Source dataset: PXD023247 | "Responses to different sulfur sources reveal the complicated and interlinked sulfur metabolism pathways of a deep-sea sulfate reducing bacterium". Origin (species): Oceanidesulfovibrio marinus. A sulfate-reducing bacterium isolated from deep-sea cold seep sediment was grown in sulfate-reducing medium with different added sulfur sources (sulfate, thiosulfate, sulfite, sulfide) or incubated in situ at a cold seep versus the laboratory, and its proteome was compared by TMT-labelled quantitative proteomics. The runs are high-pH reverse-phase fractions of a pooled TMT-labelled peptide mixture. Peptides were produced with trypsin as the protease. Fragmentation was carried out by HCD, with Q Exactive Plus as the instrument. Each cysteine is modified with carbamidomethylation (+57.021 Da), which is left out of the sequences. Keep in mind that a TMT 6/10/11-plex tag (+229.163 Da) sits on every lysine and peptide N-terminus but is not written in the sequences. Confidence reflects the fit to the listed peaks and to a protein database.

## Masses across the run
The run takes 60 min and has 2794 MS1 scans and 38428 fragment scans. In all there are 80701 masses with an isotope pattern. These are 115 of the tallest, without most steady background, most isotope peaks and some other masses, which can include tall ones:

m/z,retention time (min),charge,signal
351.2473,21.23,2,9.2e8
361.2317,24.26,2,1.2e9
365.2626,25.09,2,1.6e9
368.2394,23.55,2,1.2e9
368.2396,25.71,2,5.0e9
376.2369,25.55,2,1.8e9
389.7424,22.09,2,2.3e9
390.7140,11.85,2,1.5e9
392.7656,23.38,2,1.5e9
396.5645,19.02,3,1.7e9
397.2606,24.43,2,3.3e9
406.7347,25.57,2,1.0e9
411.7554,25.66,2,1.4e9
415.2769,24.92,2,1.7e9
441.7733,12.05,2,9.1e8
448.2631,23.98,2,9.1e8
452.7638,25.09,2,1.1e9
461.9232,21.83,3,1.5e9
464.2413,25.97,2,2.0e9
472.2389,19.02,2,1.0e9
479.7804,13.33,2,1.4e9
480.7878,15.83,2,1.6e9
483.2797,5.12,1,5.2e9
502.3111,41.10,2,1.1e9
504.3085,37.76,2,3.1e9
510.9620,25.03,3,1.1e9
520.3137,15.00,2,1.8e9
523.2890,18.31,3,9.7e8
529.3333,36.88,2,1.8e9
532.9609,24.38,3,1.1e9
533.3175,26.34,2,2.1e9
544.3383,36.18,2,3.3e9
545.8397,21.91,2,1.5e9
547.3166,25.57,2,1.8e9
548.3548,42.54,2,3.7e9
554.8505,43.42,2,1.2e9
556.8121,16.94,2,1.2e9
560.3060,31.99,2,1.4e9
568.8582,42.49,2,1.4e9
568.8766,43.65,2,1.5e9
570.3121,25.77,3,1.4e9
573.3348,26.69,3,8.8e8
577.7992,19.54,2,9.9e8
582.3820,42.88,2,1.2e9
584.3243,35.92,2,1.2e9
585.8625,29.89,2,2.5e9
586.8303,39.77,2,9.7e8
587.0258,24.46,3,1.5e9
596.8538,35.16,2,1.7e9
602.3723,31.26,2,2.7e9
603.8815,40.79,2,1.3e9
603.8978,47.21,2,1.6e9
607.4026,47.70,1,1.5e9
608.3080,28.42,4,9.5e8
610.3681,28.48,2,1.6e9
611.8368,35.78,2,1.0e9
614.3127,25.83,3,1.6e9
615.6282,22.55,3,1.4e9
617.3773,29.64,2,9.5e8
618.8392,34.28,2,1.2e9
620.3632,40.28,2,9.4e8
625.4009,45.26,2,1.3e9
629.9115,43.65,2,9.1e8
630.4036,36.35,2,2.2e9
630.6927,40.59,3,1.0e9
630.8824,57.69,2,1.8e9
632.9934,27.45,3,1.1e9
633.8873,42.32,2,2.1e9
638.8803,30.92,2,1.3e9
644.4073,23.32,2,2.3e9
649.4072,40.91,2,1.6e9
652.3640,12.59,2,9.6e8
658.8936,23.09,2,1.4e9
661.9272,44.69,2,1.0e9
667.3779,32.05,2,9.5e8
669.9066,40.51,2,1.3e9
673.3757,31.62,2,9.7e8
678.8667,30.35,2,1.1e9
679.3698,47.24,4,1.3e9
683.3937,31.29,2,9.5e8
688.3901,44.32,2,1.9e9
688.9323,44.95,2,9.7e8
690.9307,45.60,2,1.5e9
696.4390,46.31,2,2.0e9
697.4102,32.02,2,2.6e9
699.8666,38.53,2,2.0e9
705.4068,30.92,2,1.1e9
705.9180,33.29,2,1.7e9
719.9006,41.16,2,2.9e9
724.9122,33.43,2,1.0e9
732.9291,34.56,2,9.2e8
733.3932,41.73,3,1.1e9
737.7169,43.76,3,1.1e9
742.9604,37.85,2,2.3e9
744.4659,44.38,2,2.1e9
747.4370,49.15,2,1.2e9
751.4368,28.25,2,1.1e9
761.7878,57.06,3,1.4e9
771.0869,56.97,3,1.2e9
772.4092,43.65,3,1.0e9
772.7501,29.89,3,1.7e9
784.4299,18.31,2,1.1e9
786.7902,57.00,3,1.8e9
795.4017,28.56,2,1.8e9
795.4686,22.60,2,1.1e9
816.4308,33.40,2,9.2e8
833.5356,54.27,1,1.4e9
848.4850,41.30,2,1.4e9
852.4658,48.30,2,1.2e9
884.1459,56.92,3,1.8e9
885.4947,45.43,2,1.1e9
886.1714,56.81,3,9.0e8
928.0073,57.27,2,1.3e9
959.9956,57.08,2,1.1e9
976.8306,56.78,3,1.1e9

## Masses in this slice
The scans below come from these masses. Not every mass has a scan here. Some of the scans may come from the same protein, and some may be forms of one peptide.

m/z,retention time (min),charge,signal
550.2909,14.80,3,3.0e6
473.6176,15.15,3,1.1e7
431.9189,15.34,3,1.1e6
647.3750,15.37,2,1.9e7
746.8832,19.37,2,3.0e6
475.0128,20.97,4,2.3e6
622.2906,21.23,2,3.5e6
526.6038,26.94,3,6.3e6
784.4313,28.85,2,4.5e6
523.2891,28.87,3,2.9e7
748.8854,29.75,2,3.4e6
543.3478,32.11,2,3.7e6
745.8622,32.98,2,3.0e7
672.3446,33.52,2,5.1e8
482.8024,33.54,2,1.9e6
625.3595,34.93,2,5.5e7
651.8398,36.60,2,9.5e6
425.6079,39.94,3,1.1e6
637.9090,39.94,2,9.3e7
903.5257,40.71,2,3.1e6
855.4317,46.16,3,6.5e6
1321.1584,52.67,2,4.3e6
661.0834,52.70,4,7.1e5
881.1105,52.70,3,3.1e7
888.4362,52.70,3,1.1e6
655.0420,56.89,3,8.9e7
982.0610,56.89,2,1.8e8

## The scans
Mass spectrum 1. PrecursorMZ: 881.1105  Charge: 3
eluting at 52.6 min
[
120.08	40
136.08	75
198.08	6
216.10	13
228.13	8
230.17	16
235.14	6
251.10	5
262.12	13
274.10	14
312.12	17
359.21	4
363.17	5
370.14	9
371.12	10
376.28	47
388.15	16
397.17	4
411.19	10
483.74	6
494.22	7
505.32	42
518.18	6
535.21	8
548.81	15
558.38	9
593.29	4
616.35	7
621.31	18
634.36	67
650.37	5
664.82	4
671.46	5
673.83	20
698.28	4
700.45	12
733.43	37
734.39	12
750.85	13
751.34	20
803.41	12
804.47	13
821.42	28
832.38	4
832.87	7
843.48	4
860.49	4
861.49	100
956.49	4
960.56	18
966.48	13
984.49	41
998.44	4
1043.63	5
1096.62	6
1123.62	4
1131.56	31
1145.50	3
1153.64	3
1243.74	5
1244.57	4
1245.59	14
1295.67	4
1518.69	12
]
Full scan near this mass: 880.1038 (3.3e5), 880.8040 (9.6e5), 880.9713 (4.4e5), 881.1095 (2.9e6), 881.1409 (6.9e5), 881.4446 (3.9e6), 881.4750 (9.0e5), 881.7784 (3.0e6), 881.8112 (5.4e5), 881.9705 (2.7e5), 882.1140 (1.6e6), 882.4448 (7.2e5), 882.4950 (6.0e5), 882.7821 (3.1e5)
Candidate: EFDLSYFNTGDYVGAVEEK (0.99)
Fragment assignments:
m/z 376.28: y1
m/z 505.32: y2
m/z 634.36: y3
m/z 733.43: y4
m/z 861.49: y6
m/z 960.56: y7
m/z 1123.62: y8
m/z 1295.67: y10
m/z 359.21: b1
m/z 621.31: b3
m/z 734.39: b4
m/z 821.42: b5
m/z 984.49: b6
m/z 1131.56: b7
m/z 1245.59: b8
m/z 1518.69: b11
m/z 616.35: y3-H2O
m/z 843.48: y6-H2O
m/z 803.41: b5-H2O
m/z 966.48: b6-H2O
m/z 956.49: a6
m/z 216.10: internal NT
m/z 228.13: internal VGA
m/z 251.10: internal SY
m/z 262.12: internal FN
m/z 274.10: internal TGD
m/z 363.17: internal FNT
m/z 388.15: internal NTGD
m/z 120.08: immonium F
m/z 136.08: immonium Y
m/z 230.17: cleaved tag

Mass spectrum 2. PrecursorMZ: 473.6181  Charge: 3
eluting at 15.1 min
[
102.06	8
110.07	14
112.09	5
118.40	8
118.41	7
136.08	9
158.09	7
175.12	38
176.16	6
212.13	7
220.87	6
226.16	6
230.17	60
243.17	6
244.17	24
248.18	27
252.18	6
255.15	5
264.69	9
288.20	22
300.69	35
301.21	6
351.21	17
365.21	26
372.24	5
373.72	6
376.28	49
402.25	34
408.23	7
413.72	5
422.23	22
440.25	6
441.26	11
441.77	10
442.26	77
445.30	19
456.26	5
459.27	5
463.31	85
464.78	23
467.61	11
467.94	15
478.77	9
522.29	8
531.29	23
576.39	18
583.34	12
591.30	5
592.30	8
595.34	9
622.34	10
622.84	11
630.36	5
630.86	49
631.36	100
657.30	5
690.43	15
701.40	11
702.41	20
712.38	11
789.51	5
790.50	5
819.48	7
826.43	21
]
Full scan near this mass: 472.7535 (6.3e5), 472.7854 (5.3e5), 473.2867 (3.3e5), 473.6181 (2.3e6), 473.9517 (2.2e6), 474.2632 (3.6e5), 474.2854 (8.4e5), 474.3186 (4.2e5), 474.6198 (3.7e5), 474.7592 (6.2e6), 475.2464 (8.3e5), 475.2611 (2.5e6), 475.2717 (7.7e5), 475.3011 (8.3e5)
Candidate: VRDENISK (0.99)
Fragment assignments:
m/z 376.28: y1
m/z 463.31: y2
m/z 576.39: y3
m/z 690.43: y4
m/z 819.48: y5
m/z 243.17: b2 2+
m/z 300.69: b3 2+
m/z 365.21: b4 2+
m/z 422.23: b5 2+
m/z 478.77: b6 2+
m/z 522.29: b7 2+
m/z 445.30: y2-H2O
m/z 583.34: b3-NH3
m/z 712.38: b4-NH3
m/z 826.43: b5-NH3
m/z 413.72: b5-NH3 2+
m/z 467.61: prec-H2O 3+
m/z 467.94: prec-NH3 3+
m/z 102.06: immonium E
m/z 112.09: immonium R-NH3
m/z 230.17: cleaved tag

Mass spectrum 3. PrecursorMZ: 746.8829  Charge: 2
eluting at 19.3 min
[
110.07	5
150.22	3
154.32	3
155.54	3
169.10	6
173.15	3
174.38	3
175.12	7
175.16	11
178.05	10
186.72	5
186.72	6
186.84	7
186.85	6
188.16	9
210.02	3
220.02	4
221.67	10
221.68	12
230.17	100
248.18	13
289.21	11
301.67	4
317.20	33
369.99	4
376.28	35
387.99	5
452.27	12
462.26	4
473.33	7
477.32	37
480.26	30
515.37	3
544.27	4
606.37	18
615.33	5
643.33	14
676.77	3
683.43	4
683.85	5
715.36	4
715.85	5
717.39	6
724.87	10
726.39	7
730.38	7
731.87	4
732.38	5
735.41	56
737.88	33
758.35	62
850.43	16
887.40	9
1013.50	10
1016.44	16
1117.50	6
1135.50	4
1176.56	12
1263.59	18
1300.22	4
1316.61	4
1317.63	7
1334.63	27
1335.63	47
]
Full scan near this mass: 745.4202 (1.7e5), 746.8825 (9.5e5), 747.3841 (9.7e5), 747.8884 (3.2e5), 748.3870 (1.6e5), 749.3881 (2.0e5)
Candidate: SYYDEETK (0.99)
Fragment assignments:
m/z 376.28: y1
m/z 477.32: y2
m/z 606.37: y3
m/z 735.41: y4
m/z 850.43: y5
m/z 1013.50: y6
m/z 1176.56: y7
m/z 317.20: b1
m/z 480.26: b2
m/z 643.33: b3
m/z 758.35: b4
m/z 887.40: b5
m/z 1016.44: b6
m/z 1117.50: b7
m/z 717.39: y4-H2O
m/z 462.26: b2-H2O
m/z 289.21: a1
m/z 452.27: a2
m/z 615.33: a3
m/z 737.88: prec-H2O 2+
m/z 230.17: cleaved tag

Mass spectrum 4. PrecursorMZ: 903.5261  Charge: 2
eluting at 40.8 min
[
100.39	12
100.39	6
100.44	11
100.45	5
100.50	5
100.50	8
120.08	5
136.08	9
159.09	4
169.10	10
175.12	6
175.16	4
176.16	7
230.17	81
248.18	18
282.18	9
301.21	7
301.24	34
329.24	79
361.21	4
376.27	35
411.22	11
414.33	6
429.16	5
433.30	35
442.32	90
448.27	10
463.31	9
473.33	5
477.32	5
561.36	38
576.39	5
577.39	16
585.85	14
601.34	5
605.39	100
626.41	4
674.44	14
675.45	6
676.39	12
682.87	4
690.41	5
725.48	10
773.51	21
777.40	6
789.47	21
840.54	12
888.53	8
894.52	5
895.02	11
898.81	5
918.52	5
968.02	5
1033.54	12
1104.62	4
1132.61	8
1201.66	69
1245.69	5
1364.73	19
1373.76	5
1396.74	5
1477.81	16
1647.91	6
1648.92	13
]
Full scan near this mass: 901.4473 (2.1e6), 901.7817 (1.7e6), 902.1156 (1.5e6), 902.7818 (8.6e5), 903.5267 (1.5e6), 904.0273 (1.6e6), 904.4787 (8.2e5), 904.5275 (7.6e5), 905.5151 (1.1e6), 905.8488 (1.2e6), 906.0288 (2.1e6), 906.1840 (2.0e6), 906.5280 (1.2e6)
Candidate: VLYPSEDVIQGK (0.99)
Fragment assignments:
m/z 376.27: y1
m/z 433.30: y2
m/z 561.36: y3
m/z 674.44: y4
m/z 773.51: y5
m/z 888.53: y6
m/z 1104.62: y8
m/z 1201.66: y9
m/z 601.34: y9 2+
m/z 1364.73: y10
m/z 682.87: y10 2+
m/z 1477.81: y11
m/z 329.24: b1
m/z 442.32: b2
m/z 605.39: b3
m/z 789.47: b5
m/z 918.52: b6
m/z 1033.54: b7
m/z 1132.61: b8
m/z 1245.69: b9
m/z 1373.76: b10
m/z 301.24: a1
m/z 414.33: a2
m/z 577.39: a3
m/z 894.52: prec-H2O 2+
m/z 895.02: prec-NH3 2+
m/z 429.16: internal PSED
m/z 136.08: immonium Y
m/z 230.17: cleaved tag

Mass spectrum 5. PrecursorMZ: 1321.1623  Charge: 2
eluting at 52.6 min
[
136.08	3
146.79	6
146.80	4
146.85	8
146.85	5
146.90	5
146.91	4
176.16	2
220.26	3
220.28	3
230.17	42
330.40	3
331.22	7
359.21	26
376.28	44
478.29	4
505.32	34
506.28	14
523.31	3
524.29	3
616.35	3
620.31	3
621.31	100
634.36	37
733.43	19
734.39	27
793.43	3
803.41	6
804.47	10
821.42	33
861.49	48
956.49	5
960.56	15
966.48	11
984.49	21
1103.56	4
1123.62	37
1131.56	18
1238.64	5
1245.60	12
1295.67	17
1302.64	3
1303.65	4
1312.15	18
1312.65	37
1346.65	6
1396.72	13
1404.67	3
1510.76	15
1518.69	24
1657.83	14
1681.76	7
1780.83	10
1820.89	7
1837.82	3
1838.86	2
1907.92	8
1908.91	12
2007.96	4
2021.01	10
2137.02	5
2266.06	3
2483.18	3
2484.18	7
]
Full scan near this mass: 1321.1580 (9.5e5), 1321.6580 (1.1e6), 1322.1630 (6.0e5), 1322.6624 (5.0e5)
Same neutral mass as scan 1, in a different charge state and at about the same time. Shared peaks include scan 1's y1, y2, y3, y4, y6, y7, y8 and y10.
Candidate: EFDLSYFNTGDYVGAVEEK (0.99)
Fragment assignments:
m/z 376.28: y1
m/z 505.32: y2
m/z 634.36: y3
m/z 733.43: y4
m/z 804.47: y5
m/z 861.49: y6
m/z 960.56: y7
m/z 1123.62: y8
m/z 1238.64: y9
m/z 1295.67: y10
m/z 1396.72: y11
m/z 1510.76: y12
m/z 1657.83: y13
m/z 1820.89: y14
m/z 1907.92: y15
m/z 2021.01: y16
m/z 359.21: b1
m/z 506.28: b2
m/z 621.31: b3
m/z 734.39: b4
m/z 821.42: b5
m/z 984.49: b6
m/z 1131.56: b7
m/z 1245.60: b8
m/z 1346.65: b9
m/z 1518.69: b11
m/z 1681.76: b12
m/z 1780.83: b13
m/z 2007.96: b16
m/z 616.35: y3-H2O
m/z 803.41: b5-H2O
m/z 966.48: b6-H2O
m/z 331.22: a1
m/z 478.29: a2
m/z 793.43: a5
m/z 956.49: a6
m/z 1103.56: a7
m/z 1312.15: prec-H2O 2+
m/z 1312.65: prec-NH3 2+
m/z 136.08: immonium Y
m/z 230.17: cleaved tag
m/z 1908.91: y15 isotope

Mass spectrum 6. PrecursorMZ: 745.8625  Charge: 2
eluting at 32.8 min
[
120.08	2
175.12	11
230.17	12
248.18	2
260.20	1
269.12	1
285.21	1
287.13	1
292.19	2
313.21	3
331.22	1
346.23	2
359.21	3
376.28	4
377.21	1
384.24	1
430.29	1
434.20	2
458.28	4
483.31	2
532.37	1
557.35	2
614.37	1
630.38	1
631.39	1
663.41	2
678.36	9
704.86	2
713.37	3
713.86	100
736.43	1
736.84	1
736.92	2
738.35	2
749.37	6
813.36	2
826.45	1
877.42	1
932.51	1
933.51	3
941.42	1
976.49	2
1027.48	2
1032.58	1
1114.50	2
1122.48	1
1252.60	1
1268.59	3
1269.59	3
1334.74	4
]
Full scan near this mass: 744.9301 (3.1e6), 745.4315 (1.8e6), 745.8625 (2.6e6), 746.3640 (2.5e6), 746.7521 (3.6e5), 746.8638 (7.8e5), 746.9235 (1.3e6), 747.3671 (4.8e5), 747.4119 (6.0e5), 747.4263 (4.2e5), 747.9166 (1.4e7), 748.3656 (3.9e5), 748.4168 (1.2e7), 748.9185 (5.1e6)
Candidate: M(+15.99)SSFDQVFER (0.99)
Fragment assignments:
m/z 175.12: y1
m/z 678.36: y5
m/z 1027.48: y8
m/z 377.21: b1
m/z 813.36: b5
m/z 941.42: b6
m/z 287.13: y2-NH3
m/z 434.20: y3-NH3
m/z 749.37: b5-CH4SO
m/z 877.42: b6-CH4SO
m/z 976.49: b7-CH4SO
m/z 1252.60: b9-CH4SO
m/z 713.86: prec-CH4SO 2+
m/z 120.08: immonium F
m/z 230.17: cleaved tag

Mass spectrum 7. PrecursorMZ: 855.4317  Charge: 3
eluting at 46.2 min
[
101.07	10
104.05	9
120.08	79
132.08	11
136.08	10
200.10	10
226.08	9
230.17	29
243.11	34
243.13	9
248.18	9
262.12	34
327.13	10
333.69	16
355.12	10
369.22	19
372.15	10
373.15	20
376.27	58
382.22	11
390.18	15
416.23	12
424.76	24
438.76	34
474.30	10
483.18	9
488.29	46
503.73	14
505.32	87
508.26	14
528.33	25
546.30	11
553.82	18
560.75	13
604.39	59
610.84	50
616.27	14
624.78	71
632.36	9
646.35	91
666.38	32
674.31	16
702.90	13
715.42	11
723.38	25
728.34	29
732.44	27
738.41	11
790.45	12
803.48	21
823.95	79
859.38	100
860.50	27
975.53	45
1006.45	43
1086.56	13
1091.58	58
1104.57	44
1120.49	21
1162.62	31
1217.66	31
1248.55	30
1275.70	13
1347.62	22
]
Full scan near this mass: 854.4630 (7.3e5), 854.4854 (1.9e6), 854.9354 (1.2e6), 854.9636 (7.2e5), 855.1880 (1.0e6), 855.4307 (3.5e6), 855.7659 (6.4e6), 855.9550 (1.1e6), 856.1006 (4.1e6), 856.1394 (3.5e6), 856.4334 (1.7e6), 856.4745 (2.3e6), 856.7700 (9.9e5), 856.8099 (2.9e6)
Candidate: YDYGMFNQVIEN(+0.98)GAQVEK (0.99)
Fragment assignments:
m/z 376.27: y1
m/z 505.32: y2
m/z 604.39: y3
m/z 732.44: y4
m/z 803.48: y5
m/z 860.50: y6
m/z 975.53: y7
m/z 1104.57: y8
m/z 1217.66: y9
m/z 508.26: b2
m/z 728.34: b4
m/z 859.38: b5
m/z 1006.45: b6
m/z 1120.49: b7
m/z 1248.55: b8
m/z 1347.62: b9
m/z 488.29: y2-NH3
m/z 715.42: y4-NH3
m/z 1086.56: y8-H2O
m/z 200.10: internal AQ
m/z 243.11: internal NQ
m/z 243.13: internal IE
m/z 262.12: internal FN
m/z 372.15: internal N(+0.98)GAQ
m/z 390.18: internal FNQ
m/z 101.07: immonium Q
m/z 104.05: immonium M
m/z 120.08: immonium F
m/z 136.08: immonium Y
m/z 230.17: cleaved tag

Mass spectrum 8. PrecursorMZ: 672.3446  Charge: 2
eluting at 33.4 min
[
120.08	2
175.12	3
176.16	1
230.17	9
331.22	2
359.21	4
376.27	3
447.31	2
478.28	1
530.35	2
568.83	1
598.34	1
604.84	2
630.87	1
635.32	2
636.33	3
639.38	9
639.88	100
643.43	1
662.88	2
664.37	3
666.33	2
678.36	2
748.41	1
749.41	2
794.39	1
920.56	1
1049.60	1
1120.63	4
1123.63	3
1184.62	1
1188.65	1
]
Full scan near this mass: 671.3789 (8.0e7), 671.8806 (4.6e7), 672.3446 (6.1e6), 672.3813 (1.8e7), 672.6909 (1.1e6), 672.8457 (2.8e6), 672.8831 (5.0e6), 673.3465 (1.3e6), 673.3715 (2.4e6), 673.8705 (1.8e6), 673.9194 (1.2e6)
Against scan 6, this peptide measures about 147.04 Da lighter. Recurring here: scan 6's y1 and y5. Shifted by that mass: that scan's b5 to 666.33 (b4 here), b6 to 794.39 (b5 here).
Candidate: SSFDQVFER (0.90)
Fragment assignments:
m/z 175.12: y1
m/z 678.36: y5
m/z 666.33: b4
m/z 794.39: b5
m/z 120.08: immonium F
m/z 230.17: cleaved tag

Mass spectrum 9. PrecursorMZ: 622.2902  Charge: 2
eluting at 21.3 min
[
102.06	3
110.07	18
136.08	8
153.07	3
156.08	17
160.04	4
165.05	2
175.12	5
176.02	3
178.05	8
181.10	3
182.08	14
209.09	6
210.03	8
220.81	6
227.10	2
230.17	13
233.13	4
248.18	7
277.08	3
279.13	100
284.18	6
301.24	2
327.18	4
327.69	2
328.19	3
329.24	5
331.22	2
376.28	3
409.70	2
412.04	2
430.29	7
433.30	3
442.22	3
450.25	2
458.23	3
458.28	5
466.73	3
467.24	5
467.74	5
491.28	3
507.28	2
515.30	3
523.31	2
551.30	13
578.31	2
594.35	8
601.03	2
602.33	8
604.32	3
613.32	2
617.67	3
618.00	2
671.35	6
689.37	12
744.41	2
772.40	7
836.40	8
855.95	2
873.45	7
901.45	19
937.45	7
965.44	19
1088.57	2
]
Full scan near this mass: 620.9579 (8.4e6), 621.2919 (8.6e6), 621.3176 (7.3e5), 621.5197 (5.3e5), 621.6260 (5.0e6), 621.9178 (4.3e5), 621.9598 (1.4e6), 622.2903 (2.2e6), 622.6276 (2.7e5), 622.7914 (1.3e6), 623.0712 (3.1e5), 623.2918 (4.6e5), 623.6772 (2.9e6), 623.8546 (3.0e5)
Candidate: VEGSSM(+15.99)EPY (0.99)
Fragment assignments:
m/z 182.08: y1
m/z 279.13: y2
m/z 329.24: b1
m/z 458.28: b2
m/z 515.30: b3
m/z 602.33: b4
m/z 689.37: b5
m/z 836.40: b6
m/z 965.44: b7
m/z 671.35: b5-H2O
m/z 772.40: b6-CH4SO
m/z 901.45: b7-CH4SO
m/z 301.24: a1
m/z 430.29: a2
m/z 937.45: a7
m/z 209.09: internal EP-H2O
m/z 227.10: internal EP
m/z 277.08: internal M(+15.99)E
m/z 102.06: immonium E
m/z 136.08: immonium Y
m/z 230.17: cleaved tag

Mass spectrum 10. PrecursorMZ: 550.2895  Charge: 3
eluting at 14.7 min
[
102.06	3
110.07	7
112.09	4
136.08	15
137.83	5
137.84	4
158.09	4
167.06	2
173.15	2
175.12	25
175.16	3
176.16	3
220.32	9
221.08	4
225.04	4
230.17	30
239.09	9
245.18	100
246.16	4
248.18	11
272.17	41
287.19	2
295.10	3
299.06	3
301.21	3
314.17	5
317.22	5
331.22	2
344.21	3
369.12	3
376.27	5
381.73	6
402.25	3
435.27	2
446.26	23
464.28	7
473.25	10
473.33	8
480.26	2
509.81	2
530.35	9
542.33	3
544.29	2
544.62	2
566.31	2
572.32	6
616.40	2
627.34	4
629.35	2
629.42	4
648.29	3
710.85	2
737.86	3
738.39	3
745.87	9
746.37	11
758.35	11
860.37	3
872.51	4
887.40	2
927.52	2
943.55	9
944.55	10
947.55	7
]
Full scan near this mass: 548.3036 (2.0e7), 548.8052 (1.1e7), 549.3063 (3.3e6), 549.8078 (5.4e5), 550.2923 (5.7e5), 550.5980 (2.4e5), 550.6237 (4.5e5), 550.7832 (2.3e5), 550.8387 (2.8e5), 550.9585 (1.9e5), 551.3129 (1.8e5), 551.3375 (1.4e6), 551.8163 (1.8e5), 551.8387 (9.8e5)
Against scan 3, the neutral mass is about 156.10 Da heavier. The peaks in common include scan 3's b2, b4 and b5.
Candidate: SYYDEETKR (0.90)
Fragment assignments:
m/z 175.12: y1
m/z 317.22: y3 2+
m/z 381.73: y4 2+
m/z 446.26: y5 2+
m/z 480.26: b2
m/z 758.35: b4
m/z 887.40: b5
m/z 737.86: b8 2+
m/z 158.09: y1-NH3
m/z 616.40: y3-NH3
m/z 544.29: prec-H2O 3+
m/z 544.62: prec-NH3 3+
m/z 102.06: immonium E
m/z 112.09: immonium R-NH3
m/z 136.08: immonium Y
m/z 230.17: cleaved tag

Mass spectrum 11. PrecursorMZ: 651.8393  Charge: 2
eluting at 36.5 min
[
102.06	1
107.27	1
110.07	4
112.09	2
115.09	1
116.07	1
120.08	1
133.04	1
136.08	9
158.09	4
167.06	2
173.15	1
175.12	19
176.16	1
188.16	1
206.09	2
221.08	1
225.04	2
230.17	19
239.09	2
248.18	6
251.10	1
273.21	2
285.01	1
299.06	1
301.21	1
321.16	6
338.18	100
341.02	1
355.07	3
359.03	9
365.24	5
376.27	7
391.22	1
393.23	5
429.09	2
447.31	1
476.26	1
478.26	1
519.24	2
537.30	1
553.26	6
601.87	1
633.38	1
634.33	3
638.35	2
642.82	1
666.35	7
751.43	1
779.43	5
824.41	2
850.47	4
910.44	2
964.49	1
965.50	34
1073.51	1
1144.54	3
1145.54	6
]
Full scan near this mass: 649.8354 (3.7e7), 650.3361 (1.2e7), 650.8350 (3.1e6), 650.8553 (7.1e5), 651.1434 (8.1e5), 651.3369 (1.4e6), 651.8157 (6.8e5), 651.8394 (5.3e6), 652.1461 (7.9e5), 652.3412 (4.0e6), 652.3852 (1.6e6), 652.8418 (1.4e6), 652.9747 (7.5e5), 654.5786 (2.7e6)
Candidate: YCLLADYR (0.99)
Fragment assignments:
m/z 175.12: y1
m/z 338.18: y2
m/z 910.44: y7
m/z 393.23: b1
m/z 553.26: b2
m/z 666.35: b3
m/z 779.43: b4
m/z 850.47: b5
m/z 965.50: b6
m/z 158.09: y1-NH3
m/z 321.16: y2-NH3
m/z 365.24: a1
m/z 638.35: a3
m/z 751.43: a4
m/z 112.09: immonium R-NH3
m/z 133.04: immonium C(cam)
m/z 136.08: immonium Y
m/z 230.17: cleaved tag

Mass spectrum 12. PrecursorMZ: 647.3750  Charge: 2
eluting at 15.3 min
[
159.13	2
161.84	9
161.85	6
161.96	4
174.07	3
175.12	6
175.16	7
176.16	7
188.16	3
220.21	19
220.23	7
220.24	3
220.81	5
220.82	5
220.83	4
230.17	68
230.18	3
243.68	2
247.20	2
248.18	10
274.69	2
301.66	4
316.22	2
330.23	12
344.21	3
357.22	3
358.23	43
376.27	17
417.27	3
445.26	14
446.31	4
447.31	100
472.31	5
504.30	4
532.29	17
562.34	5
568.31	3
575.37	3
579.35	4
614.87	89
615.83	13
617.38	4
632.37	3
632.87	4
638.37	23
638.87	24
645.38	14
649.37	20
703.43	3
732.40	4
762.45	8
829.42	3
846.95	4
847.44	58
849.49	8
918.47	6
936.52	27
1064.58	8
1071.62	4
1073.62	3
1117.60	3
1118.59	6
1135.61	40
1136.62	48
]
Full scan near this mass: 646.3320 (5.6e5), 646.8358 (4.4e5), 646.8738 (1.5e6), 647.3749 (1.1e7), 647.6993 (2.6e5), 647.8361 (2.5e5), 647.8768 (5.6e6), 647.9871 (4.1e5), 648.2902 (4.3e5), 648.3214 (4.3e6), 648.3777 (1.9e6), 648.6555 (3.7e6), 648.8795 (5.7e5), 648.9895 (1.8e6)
Candidate: QSSISDAK (0.99)
Fragment assignments:
m/z 376.27: y1
m/z 447.31: y2
m/z 562.34: y3
m/z 649.37: y4
m/z 762.45: y5
m/z 849.49: y6
m/z 936.52: y7
m/z 358.23: b1
m/z 445.26: b2
m/z 532.29: b3
m/z 645.38: b4
m/z 732.40: b5
m/z 847.44: b6
m/z 918.47: b7
m/z 829.42: b6-H2O
m/z 330.23: a1
m/z 417.27: a2
m/z 504.30: a3
m/z 617.38: a4
m/z 638.37: prec-H2O 2+
m/z 638.87: prec-NH3 2+
m/z 230.17: cleaved tag

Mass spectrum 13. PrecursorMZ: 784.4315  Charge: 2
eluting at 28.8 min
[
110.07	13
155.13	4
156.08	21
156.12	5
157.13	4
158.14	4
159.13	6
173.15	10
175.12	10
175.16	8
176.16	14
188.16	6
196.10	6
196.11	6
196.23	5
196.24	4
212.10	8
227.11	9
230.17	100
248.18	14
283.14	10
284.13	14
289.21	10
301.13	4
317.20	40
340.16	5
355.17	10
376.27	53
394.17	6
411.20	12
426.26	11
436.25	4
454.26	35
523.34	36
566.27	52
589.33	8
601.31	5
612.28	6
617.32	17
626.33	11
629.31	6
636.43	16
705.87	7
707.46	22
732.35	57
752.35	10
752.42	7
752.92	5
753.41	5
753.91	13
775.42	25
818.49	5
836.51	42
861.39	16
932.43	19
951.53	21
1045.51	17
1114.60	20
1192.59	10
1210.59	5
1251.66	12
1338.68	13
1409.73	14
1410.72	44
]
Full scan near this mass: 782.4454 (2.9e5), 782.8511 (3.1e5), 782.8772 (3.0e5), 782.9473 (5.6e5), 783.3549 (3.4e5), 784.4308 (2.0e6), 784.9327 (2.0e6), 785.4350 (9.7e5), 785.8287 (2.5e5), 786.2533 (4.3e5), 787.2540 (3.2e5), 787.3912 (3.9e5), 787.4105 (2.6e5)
Candidate: SHYDEALFK (0.99)
Fragment assignments:
m/z 376.27: y1
m/z 523.34: y2
m/z 636.43: y3
m/z 707.46: y4
m/z 836.51: y5
m/z 951.53: y6
m/z 1114.60: y7
m/z 1251.66: y8
m/z 626.33: y8 2+
m/z 317.20: b1
m/z 454.26: b2
m/z 617.32: b3
m/z 732.35: b4
m/z 861.39: b5
m/z 932.43: b6
m/z 1045.51: b7
m/z 1192.59: b8
m/z 818.49: y5-H2O
m/z 436.25: b2-H2O
m/z 289.21: a1
m/z 426.26: a2
m/z 589.33: a3
m/z 775.42: prec-H2O 2+
m/z 301.13: internal HY
m/z 110.07: immonium H
m/z 230.17: cleaved tag

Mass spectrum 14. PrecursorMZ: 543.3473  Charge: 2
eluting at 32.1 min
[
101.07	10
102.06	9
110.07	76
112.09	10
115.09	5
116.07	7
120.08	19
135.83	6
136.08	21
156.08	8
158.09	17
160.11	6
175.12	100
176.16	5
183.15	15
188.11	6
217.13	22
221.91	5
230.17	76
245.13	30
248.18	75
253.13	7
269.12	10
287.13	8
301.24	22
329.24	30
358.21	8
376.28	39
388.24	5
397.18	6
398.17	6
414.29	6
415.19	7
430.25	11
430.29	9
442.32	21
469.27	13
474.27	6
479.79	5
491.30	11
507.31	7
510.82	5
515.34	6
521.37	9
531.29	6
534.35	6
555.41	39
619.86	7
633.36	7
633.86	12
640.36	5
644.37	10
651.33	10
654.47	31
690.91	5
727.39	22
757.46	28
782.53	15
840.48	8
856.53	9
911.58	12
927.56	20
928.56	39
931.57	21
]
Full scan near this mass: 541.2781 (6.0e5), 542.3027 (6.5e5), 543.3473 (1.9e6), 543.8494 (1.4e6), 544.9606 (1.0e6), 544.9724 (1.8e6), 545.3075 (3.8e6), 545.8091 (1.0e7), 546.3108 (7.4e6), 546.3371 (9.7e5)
Candidate: VLLVQER (0.99)
Fragment assignments:
m/z 175.12: y1
m/z 531.29: y4
m/z 644.37: y5
m/z 757.46: y6
m/z 329.24: b1
m/z 442.32: b2
m/z 555.41: b3
m/z 654.47: b4
m/z 782.53: b5
m/z 911.58: b6
m/z 158.09: y1-NH3
m/z 287.13: y2-NH3
m/z 415.19: y3-NH3
m/z 301.24: a1
m/z 101.07: immonium Q
m/z 102.06: immonium E
m/z 112.09: immonium R-NH3
m/z 230.17: cleaved tag

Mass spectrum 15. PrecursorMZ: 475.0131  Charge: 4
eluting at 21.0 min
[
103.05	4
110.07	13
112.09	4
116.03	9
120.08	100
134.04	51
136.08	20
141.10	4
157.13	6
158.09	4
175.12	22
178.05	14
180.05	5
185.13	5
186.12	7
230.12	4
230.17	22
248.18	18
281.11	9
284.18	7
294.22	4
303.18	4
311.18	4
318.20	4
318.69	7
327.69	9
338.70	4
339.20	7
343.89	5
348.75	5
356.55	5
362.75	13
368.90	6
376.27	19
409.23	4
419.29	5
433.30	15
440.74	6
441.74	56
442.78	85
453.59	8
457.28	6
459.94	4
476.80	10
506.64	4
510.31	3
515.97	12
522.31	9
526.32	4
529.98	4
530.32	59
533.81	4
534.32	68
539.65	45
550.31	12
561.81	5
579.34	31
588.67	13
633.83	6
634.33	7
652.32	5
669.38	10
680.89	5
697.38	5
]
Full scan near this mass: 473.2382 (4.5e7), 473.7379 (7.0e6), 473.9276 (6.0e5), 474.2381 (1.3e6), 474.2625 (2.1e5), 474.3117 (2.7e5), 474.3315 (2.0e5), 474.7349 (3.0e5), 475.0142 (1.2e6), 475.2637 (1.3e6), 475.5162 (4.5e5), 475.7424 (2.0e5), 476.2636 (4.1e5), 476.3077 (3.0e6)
Candidate: KHLDDPGRPAAFD (0.45); else something else (0.55)
Fragment assignments:
m/z 134.04: y1
m/z 281.11: y2
m/z 294.22: b1 2+
m/z 362.75: b2 2+
m/z 419.29: b3 2+
m/z 476.80: b4 2+
m/z 318.20: b4 3+
m/z 534.32: b5 2+
m/z 356.55: b5 3+
m/z 459.94: b8 3+
m/z 515.97: b10 3+
m/z 539.65: b11 3+
m/z 588.67: b12 3+
m/z 116.03: y1-H2O
m/z 680.89: b8-NH3 2+
m/z 311.18: internal PGR
m/z 550.31: internal PGRPAA
m/z 110.07: immonium H
m/z 112.09: immonium R-NH3
m/z 120.08: immonium F
m/z 230.17: cleaved tag

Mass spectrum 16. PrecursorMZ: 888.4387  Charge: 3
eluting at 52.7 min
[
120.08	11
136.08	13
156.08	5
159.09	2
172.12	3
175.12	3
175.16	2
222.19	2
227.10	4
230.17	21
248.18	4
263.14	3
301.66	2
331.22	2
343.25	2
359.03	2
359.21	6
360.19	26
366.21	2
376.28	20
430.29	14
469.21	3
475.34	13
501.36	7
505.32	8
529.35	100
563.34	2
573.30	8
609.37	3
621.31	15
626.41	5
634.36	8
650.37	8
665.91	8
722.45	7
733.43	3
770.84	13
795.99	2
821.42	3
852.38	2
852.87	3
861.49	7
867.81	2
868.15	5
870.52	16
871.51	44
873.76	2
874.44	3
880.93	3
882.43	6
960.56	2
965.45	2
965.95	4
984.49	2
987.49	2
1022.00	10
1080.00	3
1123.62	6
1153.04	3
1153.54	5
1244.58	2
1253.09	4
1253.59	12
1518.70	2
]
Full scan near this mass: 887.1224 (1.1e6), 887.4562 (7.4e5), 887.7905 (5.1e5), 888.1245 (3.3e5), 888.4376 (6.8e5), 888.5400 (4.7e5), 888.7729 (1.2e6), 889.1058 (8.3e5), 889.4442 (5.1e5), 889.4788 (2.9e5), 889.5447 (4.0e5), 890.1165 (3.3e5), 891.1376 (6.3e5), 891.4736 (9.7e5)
Against scan 5, this peptide measures about 21.98 Da heavier. The peaks in common include that scan's b6, y1, y2, y3, y4, y6, y7 and y8.
Candidate: EFDLSYFNTGDYVGAVEEK and a sodium ion in place of a proton (+21.982 Da), position not fixed by the fragments (0.90)
Fragment assignments:
m/z 376.28: y1
m/z 505.32: y2
m/z 634.36: y3
m/z 733.43: y4
m/z 861.49: y6
m/z 960.56: y7
m/z 1123.62: y8
m/z 965.45: y15 2+
m/z 1022.00: y16 2+
m/z 1153.04: y18 2+
m/z 359.21: b1
m/z 621.31: b3
m/z 821.42: b5
m/z 984.49: b6
m/z 331.22: a1
m/z 882.43: prec-H2O 3+
m/z 120.08: immonium F
m/z 136.08: immonium Y
m/z 230.17: cleaved tag
m/z 1153.54: y18 2+ isotope

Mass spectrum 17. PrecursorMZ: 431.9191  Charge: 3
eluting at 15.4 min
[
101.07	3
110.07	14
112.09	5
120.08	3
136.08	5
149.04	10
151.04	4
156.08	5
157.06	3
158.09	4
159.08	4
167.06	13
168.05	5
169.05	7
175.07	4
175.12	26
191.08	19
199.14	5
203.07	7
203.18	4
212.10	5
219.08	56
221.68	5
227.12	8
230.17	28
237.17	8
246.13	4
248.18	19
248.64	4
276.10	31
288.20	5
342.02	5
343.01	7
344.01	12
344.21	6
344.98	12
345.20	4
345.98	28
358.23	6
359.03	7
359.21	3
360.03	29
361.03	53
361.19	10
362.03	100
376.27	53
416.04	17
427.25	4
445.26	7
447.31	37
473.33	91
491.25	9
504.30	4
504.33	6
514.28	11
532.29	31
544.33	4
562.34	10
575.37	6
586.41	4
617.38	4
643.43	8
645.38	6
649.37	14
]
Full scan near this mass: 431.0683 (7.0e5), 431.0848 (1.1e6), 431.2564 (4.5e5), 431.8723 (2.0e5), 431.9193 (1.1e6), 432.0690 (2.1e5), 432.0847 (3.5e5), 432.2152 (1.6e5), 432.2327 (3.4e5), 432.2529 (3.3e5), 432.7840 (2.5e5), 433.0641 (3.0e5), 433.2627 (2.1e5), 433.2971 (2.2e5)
The same neutral mass as scan 12, in a different charge state and at about the same time. Recurring here: that scan's b1, b2, b3, b4, y1, y2, y3 and y4.
Candidate: QSSISDAK (0.99)
Fragment assignments:
m/z 376.27: y1
m/z 447.31: y2
m/z 562.34: y3
m/z 649.37: y4
m/z 358.23: b1
m/z 445.26: b2
m/z 532.29: b3
m/z 645.38: b4
m/z 544.33: y3-H2O
m/z 427.25: b2-H2O
m/z 514.28: b3-H2O
m/z 504.30: a3
m/z 617.38: a4
m/z 101.07: immonium Q
m/z 230.17: cleaved tag

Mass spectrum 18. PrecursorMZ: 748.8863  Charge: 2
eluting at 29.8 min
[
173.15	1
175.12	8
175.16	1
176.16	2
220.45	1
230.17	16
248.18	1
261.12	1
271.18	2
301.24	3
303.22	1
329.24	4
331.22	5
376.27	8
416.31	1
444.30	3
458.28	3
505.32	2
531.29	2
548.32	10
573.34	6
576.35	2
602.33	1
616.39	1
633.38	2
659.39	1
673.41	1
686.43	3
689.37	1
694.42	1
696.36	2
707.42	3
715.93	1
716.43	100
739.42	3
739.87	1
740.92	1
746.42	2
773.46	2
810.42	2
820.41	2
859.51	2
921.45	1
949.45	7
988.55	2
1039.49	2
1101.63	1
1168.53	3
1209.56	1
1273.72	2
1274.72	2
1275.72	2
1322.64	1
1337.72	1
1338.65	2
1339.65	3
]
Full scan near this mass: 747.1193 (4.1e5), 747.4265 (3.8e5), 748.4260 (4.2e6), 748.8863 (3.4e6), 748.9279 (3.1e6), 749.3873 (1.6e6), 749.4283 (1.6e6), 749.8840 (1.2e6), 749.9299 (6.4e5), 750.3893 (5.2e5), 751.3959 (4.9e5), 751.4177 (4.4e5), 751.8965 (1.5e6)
Compared with scan 9, this peptide measures about 253.19 Da heavier. Shared peaks include scan 9's b1, b2, b4 and b5.
Candidate: VEGSSMEPYIR (0.99)
Fragment assignments:
m/z 175.12: y1
m/z 548.32: y4
m/z 1039.49: y9
m/z 1168.53: y10
m/z 329.24: b1
m/z 458.28: b2
m/z 602.33: b4
m/z 689.37: b5
m/z 820.41: b6
m/z 949.45: b7
m/z 1209.56: b9
m/z 1322.64: b10
m/z 271.18: y2-NH3
m/z 531.29: y4-NH3
m/z 301.24: a1
m/z 921.45: a7
m/z 230.17: cleaved tag

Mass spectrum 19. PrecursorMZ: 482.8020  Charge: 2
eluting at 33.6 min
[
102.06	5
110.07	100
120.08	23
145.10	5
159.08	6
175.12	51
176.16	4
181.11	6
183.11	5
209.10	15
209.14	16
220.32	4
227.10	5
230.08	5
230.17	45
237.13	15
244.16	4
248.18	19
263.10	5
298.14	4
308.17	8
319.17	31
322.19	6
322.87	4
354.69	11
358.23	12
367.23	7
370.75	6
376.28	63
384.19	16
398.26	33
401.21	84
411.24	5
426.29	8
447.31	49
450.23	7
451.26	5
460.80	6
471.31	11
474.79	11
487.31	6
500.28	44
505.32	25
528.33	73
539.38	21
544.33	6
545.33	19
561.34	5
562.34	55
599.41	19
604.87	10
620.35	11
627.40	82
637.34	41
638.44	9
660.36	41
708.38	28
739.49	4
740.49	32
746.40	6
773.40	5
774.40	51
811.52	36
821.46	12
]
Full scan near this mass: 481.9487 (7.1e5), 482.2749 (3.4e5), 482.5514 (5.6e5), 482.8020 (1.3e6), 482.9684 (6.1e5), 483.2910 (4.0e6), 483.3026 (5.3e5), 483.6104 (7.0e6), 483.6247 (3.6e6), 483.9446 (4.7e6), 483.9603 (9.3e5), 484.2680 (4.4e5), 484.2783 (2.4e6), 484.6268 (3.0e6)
Candidate: unassigned
Part of the spectrum fits: GALGVLAHVPER, charge 3, m/z 483.29; its peaks: y1 175.12, b2 358.23, y3 401.21, b3 471.31, y4 500.28, b4 528.33, b5 627.40, y5 637.34, y6 708.38, b6 740.49, b7 811.52, y7 821.46

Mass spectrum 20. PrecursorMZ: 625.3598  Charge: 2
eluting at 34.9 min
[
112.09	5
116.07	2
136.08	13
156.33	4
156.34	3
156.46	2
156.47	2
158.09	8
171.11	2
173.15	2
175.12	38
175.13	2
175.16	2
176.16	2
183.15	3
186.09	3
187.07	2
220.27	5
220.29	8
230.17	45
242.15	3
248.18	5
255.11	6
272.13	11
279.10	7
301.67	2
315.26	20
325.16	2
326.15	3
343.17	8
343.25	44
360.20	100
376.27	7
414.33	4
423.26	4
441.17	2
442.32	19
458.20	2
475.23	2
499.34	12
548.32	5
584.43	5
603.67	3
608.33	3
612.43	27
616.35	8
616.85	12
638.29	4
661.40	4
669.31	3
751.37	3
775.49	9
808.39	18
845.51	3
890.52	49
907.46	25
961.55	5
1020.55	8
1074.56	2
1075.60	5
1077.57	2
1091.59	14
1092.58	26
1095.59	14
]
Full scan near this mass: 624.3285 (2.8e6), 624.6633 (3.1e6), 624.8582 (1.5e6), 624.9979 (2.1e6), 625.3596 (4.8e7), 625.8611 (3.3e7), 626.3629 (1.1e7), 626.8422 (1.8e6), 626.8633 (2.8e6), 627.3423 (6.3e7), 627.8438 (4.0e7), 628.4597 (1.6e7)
Candidate: LVGLYDANR (0.99)
Fragment assignments:
m/z 175.12: y1
m/z 360.20: y3
m/z 475.23: y4
m/z 638.29: y5
m/z 751.37: y6
m/z 808.39: y7
m/z 907.46: y8
m/z 343.25: b1
m/z 442.32: b2
m/z 499.34: b3
m/z 612.43: b4
m/z 775.49: b5
m/z 890.52: b6
m/z 961.55: b7
m/z 1075.60: b8
m/z 158.09: y1-NH3
m/z 272.13: y2-NH3
m/z 343.17: y3-NH3
m/z 458.20: y4-NH3
m/z 315.26: a1
m/z 414.33: a2
m/z 584.43: a4
m/z 616.35: prec-H2O 2+
m/z 616.85: prec-NH3 2+
m/z 171.11: internal GL
m/z 186.09: internal AN
m/z 187.07: internal DA
m/z 279.10: internal YD
m/z 112.09: immonium R-NH3
m/z 136.08: immonium Y
m/z 230.17: cleaved tag

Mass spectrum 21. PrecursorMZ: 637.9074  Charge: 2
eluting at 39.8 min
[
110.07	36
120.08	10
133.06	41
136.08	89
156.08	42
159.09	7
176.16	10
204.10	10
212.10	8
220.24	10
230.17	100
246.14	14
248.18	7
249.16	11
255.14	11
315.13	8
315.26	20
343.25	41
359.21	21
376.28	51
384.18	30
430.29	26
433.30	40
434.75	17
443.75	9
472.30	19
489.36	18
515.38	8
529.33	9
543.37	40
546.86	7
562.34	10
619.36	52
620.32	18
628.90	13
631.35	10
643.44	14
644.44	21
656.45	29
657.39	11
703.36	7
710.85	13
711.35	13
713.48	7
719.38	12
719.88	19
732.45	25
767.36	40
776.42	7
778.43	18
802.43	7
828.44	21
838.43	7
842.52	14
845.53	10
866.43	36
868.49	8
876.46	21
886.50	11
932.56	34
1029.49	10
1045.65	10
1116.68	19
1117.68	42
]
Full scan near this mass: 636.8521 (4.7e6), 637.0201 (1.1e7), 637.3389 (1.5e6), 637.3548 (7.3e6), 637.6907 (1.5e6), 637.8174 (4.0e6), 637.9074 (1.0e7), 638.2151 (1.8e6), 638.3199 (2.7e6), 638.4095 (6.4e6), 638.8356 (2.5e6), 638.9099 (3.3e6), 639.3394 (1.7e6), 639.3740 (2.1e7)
Candidate: LSLIGEGK (0.99)
Fragment assignments:
m/z 376.28: y1
m/z 433.30: y2
m/z 562.34: y3
m/z 619.36: y4
m/z 732.45: y5
m/z 845.53: y6
m/z 932.56: y7
m/z 343.25: b1
m/z 430.29: b2
m/z 543.37: b3
m/z 656.45: b4
m/z 713.48: b5
m/z 842.52: b6
m/z 315.26: a1
m/z 515.38: a3
m/z 628.90: prec-H2O 2+
m/z 230.17: cleaved tag

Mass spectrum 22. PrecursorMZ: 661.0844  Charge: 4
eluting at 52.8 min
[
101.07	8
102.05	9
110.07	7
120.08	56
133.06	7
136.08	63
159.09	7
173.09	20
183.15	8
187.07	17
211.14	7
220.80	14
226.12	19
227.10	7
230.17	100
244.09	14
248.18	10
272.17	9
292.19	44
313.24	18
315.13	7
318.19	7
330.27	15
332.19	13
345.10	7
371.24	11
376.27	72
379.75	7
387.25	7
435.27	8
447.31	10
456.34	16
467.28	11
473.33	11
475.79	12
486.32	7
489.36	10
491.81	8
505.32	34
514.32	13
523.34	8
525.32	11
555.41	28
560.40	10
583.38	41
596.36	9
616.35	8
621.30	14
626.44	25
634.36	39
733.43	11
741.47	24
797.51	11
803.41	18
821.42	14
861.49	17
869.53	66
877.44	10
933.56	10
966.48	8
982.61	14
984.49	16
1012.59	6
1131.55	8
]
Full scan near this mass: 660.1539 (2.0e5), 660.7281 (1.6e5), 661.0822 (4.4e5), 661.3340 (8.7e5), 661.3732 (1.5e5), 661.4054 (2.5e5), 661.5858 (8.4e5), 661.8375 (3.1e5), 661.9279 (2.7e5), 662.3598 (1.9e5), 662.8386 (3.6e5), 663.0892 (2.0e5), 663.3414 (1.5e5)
Same neutral mass as scan 1, in a different charge state and at about the same time. Recurring here: scan 1's b5, b6, b7, y1, y2, y3, y4 and y6.
Candidate: EFDLSYFNTGDYVGAVEEK (0.99)
Fragment assignments:
m/z 376.27: y1
m/z 505.32: y2
m/z 634.36: y3
m/z 733.43: y4
m/z 861.49: y6
m/z 621.30: b3
m/z 821.42: b5
m/z 984.49: b6
m/z 1131.55: b7
m/z 616.35: y3-H2O
m/z 803.41: b5-H2O
m/z 966.48: b6-H2O
m/z 102.05: immonium E
m/z 120.08: immonium F
m/z 136.08: immonium Y
m/z 230.17: cleaved tag

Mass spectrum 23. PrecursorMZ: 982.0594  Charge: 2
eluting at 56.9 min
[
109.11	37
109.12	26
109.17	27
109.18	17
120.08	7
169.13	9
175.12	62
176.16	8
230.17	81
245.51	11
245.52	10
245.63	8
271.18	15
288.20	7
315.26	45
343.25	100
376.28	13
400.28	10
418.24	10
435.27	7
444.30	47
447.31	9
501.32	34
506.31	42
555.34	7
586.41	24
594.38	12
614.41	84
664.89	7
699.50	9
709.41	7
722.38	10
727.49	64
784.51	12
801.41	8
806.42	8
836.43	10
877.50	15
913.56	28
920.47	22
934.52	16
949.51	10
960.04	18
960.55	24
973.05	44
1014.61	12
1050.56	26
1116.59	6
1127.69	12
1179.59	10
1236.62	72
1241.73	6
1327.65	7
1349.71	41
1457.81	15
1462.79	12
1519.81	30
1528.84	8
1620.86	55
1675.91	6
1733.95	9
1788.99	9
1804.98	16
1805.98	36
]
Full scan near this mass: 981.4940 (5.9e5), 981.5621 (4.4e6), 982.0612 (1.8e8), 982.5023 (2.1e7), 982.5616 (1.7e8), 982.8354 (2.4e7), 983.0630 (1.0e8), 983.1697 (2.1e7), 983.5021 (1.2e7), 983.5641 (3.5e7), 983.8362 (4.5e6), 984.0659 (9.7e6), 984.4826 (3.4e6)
Candidate: LTGLIGETLNSEAFLR (0.99)
Fragment assignments:
m/z 175.12: y1
m/z 288.20: y2
m/z 435.27: y3
m/z 506.31: y4
m/z 722.38: y6
m/z 836.43: y7
m/z 949.51: y8
m/z 1050.56: y9
m/z 1179.59: y10
m/z 1236.62: y11
m/z 1349.71: y12
m/z 1462.79: y13
m/z 1519.81: y14
m/z 1620.86: y15
m/z 343.25: b1
m/z 444.30: b2
m/z 501.32: b3
m/z 614.41: b4
m/z 727.49: b5
m/z 784.51: b6
m/z 913.56: b7
m/z 1014.61: b8
m/z 1127.69: b9
m/z 1241.73: b10
m/z 1457.81: b12
m/z 1528.84: b13
m/z 1675.91: b14
m/z 1788.99: b15
m/z 271.18: y2-NH3
m/z 418.24: y3-NH3
m/z 315.26: a1
m/z 586.41: a4
m/z 699.50: a5
m/z 973.05: prec-H2O 2+
m/z 120.08: immonium F
m/z 230.17: cleaved tag
Probably co-isolated: GYDLQNPVEENIFDM(+15.99)GPADFAK, charge 3, m/z 982.16; its peaks: y1 376.28, y2 447.31, y3 594.38, y4 709.41, b5 806.42, y6 877.50, b6 920.47, y7 934.52, b8 1116.59

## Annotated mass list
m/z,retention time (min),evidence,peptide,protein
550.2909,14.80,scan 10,SYYDEETKR,"Alpha-1,4 glucan phosphorylase (A0A6P1ZKK9)"
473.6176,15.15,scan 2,VRDENISK,"Alpha-1,4 glucan phosphorylase (A0A6P1ZKK9)"
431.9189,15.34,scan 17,QSSISDAK,Helix-turn-helix transcriptional regulator (A0A6P1ZLK0)
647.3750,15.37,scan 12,QSSISDAK,Helix-turn-helix transcriptional regulator (A0A6P1ZLK0)
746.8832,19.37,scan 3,SYYDEETK,"Alpha-1,4 glucan phosphorylase (A0A6P1ZKK9)"
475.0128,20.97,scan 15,KHLDDPGRPAAFD (only a guess),"NUDIX domain-containing protein (A0ABX6NCJ7), if the peptide is right"
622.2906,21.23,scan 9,VEGSSM(+15.99)EPY,Helix-turn-helix transcriptional regulator (A0A6P1ZLK0)
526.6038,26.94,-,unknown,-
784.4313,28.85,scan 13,SHYDEALFK,NUDIX domain-containing protein (A0ABX6NCJ7)
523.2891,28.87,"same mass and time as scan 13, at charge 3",SHYDEALFK,NUDIX domain-containing protein (A0ABX6NCJ7)
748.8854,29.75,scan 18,VEGSSMEPYIR,Helix-turn-helix transcriptional regulator (A0A6P1ZLK0)
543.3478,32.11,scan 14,VLLVQER,NUDIX domain-containing protein (A0ABX6NCJ7)
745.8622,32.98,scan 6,M(+15.99)SSFDQVFER,Helix-turn-helix transcriptional regulator (A0A6P1ZLK0)
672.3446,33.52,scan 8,SSFDQVFER,Helix-turn-helix transcriptional regulator (A0A6P1ZLK0)
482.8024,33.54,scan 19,unknown,-
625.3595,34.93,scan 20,LVGLYDANR,NUDIX domain-containing protein (A0ABX6NCJ7)
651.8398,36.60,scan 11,YCLLADYR,"Alpha-1,4 glucan phosphorylase (A0A6P1ZKK9)"
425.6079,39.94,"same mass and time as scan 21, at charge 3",LSLIGEGK,"Alpha-1,4 glucan phosphorylase (A0A6P1ZKK9)"
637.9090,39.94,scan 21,LSLIGEGK,"Alpha-1,4 glucan phosphorylase (A0A6P1ZKK9)"
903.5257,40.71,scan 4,VLYPSEDVIQGK,"Alpha-1,4 glucan phosphorylase (A0A6P1ZKK9)"
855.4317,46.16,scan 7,YDYGMFNQVIEN(+0.98)GAQVEK,"Alpha-1,4 glucan phosphorylase (A0A6P1ZKK9)"
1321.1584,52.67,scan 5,EFDLSYFNTGDYVGAVEEK,"Alpha-1,4 glucan phosphorylase (A0A6P1ZKK9)"
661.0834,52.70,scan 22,EFDLSYFNTGDYVGAVEEK,"Alpha-1,4 glucan phosphorylase (A0A6P1ZKK9)"
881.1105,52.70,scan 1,EFDLSYFNTGDYVGAVEEK,"Alpha-1,4 glucan phosphorylase (A0A6P1ZKK9)"
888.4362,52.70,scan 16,"EFDLSYFNTGDYVGAVEEK plus a sodium ion in place of a proton (+21.982 Da), site not determined","Alpha-1,4 glucan phosphorylase (A0A6P1ZKK9)"
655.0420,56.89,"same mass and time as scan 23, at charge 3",LTGLIGETLNSEAFLR,"Alpha-1,4 glucan phosphorylase (A0A6P1ZKK9)"
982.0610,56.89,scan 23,LTGLIGETLNSEAFLR,"Alpha-1,4 glucan phosphorylase (A0A6P1ZKK9)"

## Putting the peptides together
- Scans 1, 2, 3, 4, 5, 7, 10, 11, 16, 21, 22 and 23: 9 peptides of Alpha-1,4 glucan phosphorylase (DQK91_00720, A0A6P1ZKK9). These scans cover residues 82-90, 170-187, 265-303, 439-446, 510-525 and 784-791 of its 843 residues.
- Scans 6, 8, 9, 12, 17 and 18: 5 peptides of Helix-turn-helix transcriptional regulator (DQK91_01655, A0A6P1ZLK0). These scans cover residues 1-10, 31-38 and 144-154 of its 231 residues.
- Scans 13, 14 and 20: 3 peptides of NUDIX domain-containing protein (E8L03_02110, A0ABX6NCJ7). These scans cover residues 33-41, 89-95 and 134-142 of its 213 residues. Scan 15 may belong here too.